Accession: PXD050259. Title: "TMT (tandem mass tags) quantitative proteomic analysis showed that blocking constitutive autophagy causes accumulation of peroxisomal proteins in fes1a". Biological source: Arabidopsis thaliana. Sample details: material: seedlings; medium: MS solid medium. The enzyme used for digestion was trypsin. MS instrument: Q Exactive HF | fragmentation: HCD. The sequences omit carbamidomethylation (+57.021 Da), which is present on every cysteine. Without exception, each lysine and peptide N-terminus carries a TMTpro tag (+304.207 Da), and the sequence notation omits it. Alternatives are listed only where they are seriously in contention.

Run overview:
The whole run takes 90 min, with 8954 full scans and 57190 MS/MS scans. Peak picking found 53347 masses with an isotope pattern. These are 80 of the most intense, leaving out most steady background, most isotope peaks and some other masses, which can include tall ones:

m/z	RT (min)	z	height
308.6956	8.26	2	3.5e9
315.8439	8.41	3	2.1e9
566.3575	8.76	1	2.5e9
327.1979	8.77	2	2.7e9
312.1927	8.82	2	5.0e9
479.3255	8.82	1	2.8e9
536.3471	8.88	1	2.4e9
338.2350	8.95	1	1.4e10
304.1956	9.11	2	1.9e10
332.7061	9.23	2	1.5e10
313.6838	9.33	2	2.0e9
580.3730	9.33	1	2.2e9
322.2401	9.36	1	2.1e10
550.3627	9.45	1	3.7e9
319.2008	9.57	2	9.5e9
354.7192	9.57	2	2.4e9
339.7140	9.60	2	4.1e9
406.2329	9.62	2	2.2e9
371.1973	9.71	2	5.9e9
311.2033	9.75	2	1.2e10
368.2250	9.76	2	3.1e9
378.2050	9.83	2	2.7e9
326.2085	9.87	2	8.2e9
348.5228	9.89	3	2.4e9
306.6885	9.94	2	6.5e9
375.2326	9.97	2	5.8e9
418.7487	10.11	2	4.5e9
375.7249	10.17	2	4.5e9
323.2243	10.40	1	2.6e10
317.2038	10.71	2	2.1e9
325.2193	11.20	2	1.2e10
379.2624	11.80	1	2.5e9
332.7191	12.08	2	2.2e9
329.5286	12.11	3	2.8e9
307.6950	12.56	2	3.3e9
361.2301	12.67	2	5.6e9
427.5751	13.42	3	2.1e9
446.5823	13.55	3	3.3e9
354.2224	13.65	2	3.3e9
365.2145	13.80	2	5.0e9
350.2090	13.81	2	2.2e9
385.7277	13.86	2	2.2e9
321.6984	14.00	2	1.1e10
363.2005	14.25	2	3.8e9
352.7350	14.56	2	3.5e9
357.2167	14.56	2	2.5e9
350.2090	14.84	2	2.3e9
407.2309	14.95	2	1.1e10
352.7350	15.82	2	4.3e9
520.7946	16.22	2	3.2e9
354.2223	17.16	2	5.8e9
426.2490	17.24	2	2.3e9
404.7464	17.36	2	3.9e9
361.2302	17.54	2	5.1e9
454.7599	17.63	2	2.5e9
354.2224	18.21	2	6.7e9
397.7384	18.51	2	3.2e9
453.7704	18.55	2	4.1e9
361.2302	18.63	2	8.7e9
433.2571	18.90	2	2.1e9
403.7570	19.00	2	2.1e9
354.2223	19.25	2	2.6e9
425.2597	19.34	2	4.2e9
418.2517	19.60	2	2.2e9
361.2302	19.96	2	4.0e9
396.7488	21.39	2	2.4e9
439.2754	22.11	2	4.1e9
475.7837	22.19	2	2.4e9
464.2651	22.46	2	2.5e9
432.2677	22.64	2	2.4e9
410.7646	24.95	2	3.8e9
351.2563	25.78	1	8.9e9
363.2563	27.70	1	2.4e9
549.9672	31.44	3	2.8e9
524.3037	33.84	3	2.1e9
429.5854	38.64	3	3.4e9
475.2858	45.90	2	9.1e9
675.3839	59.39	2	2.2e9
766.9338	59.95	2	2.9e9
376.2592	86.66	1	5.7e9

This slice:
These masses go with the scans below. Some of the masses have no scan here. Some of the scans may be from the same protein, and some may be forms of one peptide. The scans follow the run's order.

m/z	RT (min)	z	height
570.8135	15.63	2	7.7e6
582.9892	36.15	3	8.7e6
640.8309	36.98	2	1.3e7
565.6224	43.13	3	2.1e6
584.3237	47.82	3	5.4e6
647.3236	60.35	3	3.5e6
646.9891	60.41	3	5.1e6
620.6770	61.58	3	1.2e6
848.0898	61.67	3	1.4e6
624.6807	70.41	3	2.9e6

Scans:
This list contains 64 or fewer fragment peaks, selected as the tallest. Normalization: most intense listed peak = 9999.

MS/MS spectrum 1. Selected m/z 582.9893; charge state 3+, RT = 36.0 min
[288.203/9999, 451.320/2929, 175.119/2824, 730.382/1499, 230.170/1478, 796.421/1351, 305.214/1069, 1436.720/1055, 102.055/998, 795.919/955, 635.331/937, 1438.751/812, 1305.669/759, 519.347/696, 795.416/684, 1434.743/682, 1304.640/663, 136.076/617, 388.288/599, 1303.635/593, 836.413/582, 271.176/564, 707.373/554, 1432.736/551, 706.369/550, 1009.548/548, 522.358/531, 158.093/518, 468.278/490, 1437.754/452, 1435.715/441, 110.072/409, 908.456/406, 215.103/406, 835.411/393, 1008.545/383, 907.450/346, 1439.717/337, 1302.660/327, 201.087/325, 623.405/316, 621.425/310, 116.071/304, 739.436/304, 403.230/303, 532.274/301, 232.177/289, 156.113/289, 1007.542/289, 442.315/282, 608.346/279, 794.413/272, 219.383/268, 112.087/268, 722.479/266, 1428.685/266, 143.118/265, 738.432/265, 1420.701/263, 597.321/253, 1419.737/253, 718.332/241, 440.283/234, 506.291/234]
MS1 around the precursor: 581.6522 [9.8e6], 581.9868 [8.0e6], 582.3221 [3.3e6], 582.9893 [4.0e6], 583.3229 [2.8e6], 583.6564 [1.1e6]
Top hit: YEKGEEDIR (confidence 0.99)
Protein: Putative ion channel POLLUX-like 1 (At5g02940, Q8VZM7)
Interpreted peaks: [(102.06, "immonium E"), (112.09, "immonium R-17"), (136.08, "immonium Y"), (158.09, "y1-17"), (175.12, "y1"), (271.18, "y2-17"), (288.20, "y2"), (305.21, "tag ion"), (403.23, "y3"), (440.28, "a1"), (468.28, "b1"), (532.27, "y4"), (597.32, "b2"), (608.35, "b5^2+"), (718.33, "y6"), (730.38, "b7^2+")]
Probable co-eluting peptide: SNEAEAVDTAK, charge 3, m/z 581.65; its peaks: y1 451.32, b2 506.29, y2 522.36, y3 623.41, b3 635.33, b4 706.37, y4 738.43, b5 835.41

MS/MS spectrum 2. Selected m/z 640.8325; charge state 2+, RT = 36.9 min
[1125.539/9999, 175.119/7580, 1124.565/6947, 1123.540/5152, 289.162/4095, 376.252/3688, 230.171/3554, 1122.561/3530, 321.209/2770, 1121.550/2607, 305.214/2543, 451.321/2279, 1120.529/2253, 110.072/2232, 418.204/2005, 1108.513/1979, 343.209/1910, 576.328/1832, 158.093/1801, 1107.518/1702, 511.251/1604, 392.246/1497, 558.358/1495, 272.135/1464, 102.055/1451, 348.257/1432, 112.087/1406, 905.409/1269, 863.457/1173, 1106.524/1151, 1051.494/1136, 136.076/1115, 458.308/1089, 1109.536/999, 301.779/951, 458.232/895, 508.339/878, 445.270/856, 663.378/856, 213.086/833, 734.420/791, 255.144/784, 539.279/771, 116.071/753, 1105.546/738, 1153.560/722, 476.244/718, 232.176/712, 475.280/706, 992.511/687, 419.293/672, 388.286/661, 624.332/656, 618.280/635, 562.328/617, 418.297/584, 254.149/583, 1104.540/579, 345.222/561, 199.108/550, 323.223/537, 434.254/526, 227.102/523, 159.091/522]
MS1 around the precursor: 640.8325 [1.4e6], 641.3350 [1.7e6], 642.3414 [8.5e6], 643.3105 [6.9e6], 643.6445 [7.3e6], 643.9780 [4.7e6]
Top hit: AWTAEENR (confidence 0.99)
Protein: Stearoyl-[acyl-carrier-protein] 9-desaturase 5, chloroplastic (S-ACP-DES5, Q9M879) (or a close relative)
Interpreted peaks: [(102.06, "immonium E"), (112.09, "immonium R-17"), (158.09, "y1-17"), (159.09, "immonium W"), (175.12, "y1"), (272.14, "y2-17"), (289.16, "y2"), (305.21, "tag ion"), (348.26, "a1"), (376.25, "b1"), (418.20, "y3"), (562.33, "b2"), (618.28, "y5"), (663.38, "b3"), (734.42, "b4"), (863.46, "b5"), (905.41, "y7"), (992.51, "b6")]

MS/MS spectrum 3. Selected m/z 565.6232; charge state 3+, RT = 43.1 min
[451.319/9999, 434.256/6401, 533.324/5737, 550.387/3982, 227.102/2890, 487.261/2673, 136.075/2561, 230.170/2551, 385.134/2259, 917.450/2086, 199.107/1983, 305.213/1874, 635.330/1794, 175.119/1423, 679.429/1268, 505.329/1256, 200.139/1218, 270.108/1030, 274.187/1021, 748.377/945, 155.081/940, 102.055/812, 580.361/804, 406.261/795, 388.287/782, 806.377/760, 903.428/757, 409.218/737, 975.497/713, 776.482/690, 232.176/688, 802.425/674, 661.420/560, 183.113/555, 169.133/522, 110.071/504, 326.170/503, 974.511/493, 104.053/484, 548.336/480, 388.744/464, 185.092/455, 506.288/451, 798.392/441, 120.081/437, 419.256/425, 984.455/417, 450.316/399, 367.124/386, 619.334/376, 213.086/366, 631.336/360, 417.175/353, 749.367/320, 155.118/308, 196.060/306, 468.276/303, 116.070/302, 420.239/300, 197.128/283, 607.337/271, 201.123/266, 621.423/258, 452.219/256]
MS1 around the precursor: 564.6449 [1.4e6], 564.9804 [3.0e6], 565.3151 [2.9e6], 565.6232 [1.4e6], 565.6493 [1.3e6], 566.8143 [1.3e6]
Top hit: NSEYADMEK (confidence 0.95)
Protein: Uncharacterized protein At2g02570 (At2g02570, O64719)
Interpreted peaks: [(102.06, "immonium E"), (104.05, "immonium M"), (136.08, "immonium Y"), (305.21, "tag ion"), (419.26, "b1"), (451.32, "y1"), (506.29, "b2"), (580.36, "y2"), (607.34, "a3"), (635.33, "b3"), (798.39, "b4"), (984.46, "b6")]

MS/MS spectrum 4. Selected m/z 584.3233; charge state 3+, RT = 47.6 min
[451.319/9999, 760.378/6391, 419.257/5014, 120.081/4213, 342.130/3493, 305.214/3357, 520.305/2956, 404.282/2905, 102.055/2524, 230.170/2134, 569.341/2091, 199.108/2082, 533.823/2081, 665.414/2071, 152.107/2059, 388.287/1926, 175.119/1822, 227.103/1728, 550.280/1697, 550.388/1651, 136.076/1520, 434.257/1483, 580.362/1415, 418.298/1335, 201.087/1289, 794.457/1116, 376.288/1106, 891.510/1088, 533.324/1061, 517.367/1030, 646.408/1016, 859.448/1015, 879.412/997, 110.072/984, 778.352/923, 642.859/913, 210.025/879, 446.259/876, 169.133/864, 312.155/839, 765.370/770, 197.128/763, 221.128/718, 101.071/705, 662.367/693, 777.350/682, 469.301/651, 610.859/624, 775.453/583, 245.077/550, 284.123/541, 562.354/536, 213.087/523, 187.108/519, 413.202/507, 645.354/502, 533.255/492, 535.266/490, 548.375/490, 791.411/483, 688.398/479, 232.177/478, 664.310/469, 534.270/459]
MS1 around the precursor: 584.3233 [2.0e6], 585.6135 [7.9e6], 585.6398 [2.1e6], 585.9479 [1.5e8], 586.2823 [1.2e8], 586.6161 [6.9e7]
Top hit: IDPNDPEDVK selected as M+1 (confidence 0.99)
Protein: Uncharacterized protein At2g02570 (At2g02570, O64719)
Interpreted peaks: [(102.06, "immonium E"), (305.21, "tag ion"), (342.13, "int(DPE)"), (418.30, "b1"), (446.26, "y5^2+"), (451.32, "y1"), (533.32, "b2"), (550.39, "y2"), (665.41, "y3"), (794.46, "y4"), (859.45, "b5"), (891.51, "y5")]

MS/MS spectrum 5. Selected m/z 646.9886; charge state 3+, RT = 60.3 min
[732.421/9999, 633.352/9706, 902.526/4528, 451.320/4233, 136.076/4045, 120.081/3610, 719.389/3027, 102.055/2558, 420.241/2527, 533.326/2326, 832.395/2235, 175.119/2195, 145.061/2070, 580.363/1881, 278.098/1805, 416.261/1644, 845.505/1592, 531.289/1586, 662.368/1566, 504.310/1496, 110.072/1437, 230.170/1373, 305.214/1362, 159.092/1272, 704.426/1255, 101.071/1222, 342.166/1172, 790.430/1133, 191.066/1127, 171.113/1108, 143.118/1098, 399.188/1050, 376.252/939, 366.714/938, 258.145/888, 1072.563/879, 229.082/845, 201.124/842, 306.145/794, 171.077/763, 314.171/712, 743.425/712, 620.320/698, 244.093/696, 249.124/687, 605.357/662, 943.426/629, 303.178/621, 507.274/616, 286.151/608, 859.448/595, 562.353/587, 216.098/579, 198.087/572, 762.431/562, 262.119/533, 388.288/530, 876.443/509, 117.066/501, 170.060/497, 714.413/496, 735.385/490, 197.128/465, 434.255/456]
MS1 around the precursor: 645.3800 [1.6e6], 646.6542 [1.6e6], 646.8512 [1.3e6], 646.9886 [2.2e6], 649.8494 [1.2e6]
Top hit: DIEGASTQWDDIQR selected as M+1 (confidence 0.98)
Protein: Thioredoxin superfamily protein (At5g14240, Q9LYA5)
Interpreted peaks: [(101.07, "immonium Q"), (102.06, "immonium E"), (159.09, "immonium W"), (175.12, "y1"), (198.09, "int(GAS-18)"), (216.10, "int(GAS)"), (286.15, "y2-17"), (303.18, "y2"), (305.21, "tag ion"), (416.26, "y3"), (420.24, "b1"), (531.29, "y4"), (533.33, "b2"), (662.37, "b3"), (719.39, "b4"), (762.43, "a5"), (790.43, "b5"), (832.40, "y6"), (859.45, "b6-18"), (943.43, "y7-17")]

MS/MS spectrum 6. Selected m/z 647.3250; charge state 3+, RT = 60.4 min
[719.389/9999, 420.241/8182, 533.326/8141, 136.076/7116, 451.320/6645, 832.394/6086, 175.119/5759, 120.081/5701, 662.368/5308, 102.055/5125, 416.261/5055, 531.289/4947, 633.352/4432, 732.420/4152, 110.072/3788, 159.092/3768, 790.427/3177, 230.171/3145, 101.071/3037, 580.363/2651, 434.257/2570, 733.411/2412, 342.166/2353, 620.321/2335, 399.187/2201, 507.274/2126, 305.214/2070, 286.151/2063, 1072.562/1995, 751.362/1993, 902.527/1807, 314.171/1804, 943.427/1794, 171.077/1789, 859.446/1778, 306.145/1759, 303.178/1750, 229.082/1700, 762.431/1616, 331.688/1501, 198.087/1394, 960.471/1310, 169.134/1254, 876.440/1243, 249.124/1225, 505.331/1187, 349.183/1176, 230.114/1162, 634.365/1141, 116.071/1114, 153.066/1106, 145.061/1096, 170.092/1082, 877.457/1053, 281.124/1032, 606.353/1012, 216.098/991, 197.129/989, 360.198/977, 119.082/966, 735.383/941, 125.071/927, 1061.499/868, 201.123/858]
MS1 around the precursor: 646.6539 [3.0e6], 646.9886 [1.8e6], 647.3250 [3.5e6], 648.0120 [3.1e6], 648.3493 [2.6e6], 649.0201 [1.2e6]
Top hit: DIEGASTQWDDIQR selected as M+2 (confidence 0.99)
Protein: Thioredoxin superfamily protein (At5g14240, Q9LYA5)
Interpreted peaks: [(101.07, "immonium Q"), (102.06, "immonium E"), (159.09, "immonium W"), (175.12, "y1"), (198.09, "int(GAS-18)"), (216.10, "int(GAS)"), (230.11, "int(TQ)"), (286.15, "y2-17"), (303.18, "y2"), (305.21, "tag ion"), (416.26, "y3"), (420.24, "b1"), (505.33, "a2"), (531.29, "y4"), (533.33, "b2"), (662.37, "b3"), (719.39, "b4"), (762.43, "a5"), (790.43, "b5"), (832.39, "y6"), (859.45, "b6-18"), (877.46, "b6"), (943.43, "y7-17"), (1061.50, "y8")]

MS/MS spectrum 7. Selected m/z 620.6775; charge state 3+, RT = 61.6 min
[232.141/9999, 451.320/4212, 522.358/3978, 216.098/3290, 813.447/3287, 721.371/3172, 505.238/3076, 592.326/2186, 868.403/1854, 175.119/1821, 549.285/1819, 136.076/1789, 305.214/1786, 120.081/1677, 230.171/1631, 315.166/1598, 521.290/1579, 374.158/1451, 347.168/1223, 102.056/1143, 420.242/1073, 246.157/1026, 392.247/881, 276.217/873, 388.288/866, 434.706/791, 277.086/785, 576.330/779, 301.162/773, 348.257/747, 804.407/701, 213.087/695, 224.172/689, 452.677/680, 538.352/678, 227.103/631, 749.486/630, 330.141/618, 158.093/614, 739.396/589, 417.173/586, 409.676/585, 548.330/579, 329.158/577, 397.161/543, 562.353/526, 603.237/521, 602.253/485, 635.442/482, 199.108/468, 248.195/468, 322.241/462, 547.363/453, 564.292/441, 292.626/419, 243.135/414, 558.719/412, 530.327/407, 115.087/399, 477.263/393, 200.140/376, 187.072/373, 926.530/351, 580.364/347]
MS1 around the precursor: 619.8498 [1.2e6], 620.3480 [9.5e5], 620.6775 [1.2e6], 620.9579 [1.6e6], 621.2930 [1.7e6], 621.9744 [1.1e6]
Top hit: SEAEM(ox)LENIAK selected as M+1 (confidence 0.99)
Protein: Disease resistance protein RLM3 (RLM3, Q9FT77)
Interpreted peaks: [(102.06, "immonium E"), (305.21, "tag ion"), (392.25, "b1"), (451.32, "y1"), (521.29, "b2"), (522.36, "y2"), (592.33, "b3"), (635.44, "y3"), (721.37, "b4"), (749.49, "y4"), (804.41, "b5-64"), (868.40, "b5")]

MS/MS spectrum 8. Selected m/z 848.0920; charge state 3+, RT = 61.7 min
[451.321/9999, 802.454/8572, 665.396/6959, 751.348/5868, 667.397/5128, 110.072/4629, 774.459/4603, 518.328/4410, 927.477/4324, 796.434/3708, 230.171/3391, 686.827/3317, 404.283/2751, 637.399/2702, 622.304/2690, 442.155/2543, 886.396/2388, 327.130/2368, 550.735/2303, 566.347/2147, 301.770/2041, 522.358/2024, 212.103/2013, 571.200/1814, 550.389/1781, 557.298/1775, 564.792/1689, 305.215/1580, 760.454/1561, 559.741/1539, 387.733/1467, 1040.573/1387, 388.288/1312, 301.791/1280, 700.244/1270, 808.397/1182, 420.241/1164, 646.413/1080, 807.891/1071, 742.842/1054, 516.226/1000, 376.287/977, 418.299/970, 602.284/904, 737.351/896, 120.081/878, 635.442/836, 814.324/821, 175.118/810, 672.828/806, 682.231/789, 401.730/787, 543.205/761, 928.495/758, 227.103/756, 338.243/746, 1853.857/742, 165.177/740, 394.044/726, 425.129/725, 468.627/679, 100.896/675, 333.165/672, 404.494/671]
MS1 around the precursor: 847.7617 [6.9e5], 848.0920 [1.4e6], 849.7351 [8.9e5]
Top hit: VNFHPNDDEELMETDK selected as M+1 (confidence 0.99)
Protein: Putative ion channel POLLUX-like 1 (At5g02940, Q8VZM7)
Interpreted peaks: [(110.07, "immonium H"), (120.08, "immonium F"), (212.10, "int(PN)"), (305.22, "tag ion"), (327.13, "int(PND)"), (376.29, "a1"), (401.73, "b4^2+"), (404.28, "b1"), (442.16, "int(PNDD)"), (451.32, "y1"), (518.33, "b2"), (564.79, "b7^2+"), (566.35, "y2"), (571.20, "int(PNDDE)"), (622.30, "b8^2+"), (637.40, "a3"), (665.40, "b3"), (667.40, "y3"), (686.83, "b9^2+"), (700.24, "int(PNDDEE)"), (742.84, "b10-17^2+"), (751.35, "b10^2+"), (774.46, "a4"), (796.43, "y4"), (802.45, "b4"), (807.89, "b11^2+"), (808.40, "b11^2+ iso1"), (927.48, "y5"), (1040.57, "y6")]

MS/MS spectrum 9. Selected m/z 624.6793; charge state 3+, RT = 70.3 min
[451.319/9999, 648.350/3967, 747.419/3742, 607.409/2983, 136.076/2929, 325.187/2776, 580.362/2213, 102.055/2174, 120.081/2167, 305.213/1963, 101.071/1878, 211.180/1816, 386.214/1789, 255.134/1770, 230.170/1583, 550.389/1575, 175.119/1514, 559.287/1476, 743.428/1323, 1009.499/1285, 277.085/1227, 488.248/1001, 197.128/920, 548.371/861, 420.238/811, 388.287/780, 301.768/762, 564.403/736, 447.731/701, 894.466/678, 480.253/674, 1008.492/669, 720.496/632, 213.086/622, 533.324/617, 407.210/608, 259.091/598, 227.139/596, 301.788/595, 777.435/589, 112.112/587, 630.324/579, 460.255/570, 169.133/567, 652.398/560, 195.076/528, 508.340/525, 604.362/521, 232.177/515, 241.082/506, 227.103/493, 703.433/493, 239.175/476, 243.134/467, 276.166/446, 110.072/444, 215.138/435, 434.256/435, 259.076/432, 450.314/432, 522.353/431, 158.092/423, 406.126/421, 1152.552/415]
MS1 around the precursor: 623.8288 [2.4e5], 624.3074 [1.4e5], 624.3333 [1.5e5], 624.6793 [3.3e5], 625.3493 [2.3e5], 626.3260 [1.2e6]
Top hit: DLDVM(ox)EELGVK (confidence 0.99)
Protein: Myrosinase 2 (TGG2, Q9C5C2)
Interpreted peaks: [(102.06, "immonium E"), (305.21, "tag ion"), (406.13, "int(M(ox)EE)"), (420.24, "b1"), (451.32, "y1"), (533.32, "b2"), (550.39, "y2"), (607.41, "y3"), (648.35, "b3"), (720.50, "y4"), (747.42, "b4"), (894.47, "b5"), (1152.55, "b7")]

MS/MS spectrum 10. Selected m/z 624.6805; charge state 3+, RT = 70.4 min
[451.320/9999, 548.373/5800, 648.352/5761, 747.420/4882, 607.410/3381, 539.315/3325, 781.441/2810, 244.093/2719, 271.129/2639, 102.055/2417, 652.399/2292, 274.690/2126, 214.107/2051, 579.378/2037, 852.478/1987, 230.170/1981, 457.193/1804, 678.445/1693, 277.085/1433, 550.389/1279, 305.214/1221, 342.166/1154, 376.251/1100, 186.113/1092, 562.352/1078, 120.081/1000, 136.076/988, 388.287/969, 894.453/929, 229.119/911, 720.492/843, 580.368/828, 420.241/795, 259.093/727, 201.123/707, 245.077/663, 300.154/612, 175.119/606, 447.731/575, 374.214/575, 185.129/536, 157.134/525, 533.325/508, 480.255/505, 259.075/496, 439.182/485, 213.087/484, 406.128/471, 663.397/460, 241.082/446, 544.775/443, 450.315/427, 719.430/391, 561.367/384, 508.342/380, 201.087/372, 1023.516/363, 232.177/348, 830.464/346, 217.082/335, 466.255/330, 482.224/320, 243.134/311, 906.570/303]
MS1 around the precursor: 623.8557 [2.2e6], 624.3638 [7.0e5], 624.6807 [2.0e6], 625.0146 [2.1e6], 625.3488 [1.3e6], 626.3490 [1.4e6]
The same precursor as scan 9 and at about the same time. The peaks in common include that scan's b2, b3, b4, b5, y1, y2, y3 and y4.
Top hit: DLDVM(ox)EELGVK (confidence 0.99)
Protein: Myrosinase 2 (TGG2, Q9C5C2)
Interpreted peaks: [(102.06, "immonium E"), (300.15, "int(ELG)"), (305.21, "tag ion"), (406.13, "int(M(ox)EE)"), (420.24, "b1"), (451.32, "y1"), (533.33, "b2"), (550.39, "y2"), (607.41, "y3"), (648.35, "b3"), (719.43, "a4"), (720.49, "y4"), (747.42, "b4"), (894.45, "b5")]

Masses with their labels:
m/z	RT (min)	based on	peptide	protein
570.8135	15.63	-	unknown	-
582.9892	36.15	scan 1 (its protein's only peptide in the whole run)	YEKGEEDIR	At5g02940 (rests on one peptide)
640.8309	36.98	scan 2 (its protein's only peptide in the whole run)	AWTAEENR	S-ACP-DES5 (or a close relative) (rests on one peptide)
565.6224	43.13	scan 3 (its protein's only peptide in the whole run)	NSEYADMEK	Uncharacterized protein At2g02570 (O64719) (rests on one peptide)
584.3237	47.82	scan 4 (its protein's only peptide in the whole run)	IDPNDPEDVK selected as M+1	Uncharacterized protein At2g02570 (O64719) (rests on one peptide)
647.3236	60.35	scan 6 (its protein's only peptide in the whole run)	DIEGASTQWDDIQR selected as M+2	Thioredoxin superfamily protein (Q9LYA5) (rests on one peptide)
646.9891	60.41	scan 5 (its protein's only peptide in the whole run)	DIEGASTQWDDIQR selected as M+1	Thioredoxin superfamily protein (Q9LYA5) (rests on one peptide)
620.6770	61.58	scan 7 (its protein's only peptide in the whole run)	SEAEM(ox)LENIAK selected as M+1	RLM3 (rests on one peptide)
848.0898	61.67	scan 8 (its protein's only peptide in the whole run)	VNFHPNDDEELMETDK selected as M+1	At5g02940 (rests on one peptide)
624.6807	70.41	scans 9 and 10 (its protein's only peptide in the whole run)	DLDVM(ox)EELGVK	TGG2 (rests on one peptide)

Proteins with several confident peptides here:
- Scans 1 and 8: 2 peptides of Putative ion channel POLLUX-like 1 (At5g02940, Q8VZM7). These scans cover residues 472-487 and 631-639 of its 813 residues.
- Scans 3 and 4: 2 peptides of Uncharacterized protein At2g02570 (At2g02570, O64719). These scans cover residues 53-61 and 211-220 of its 316 residues.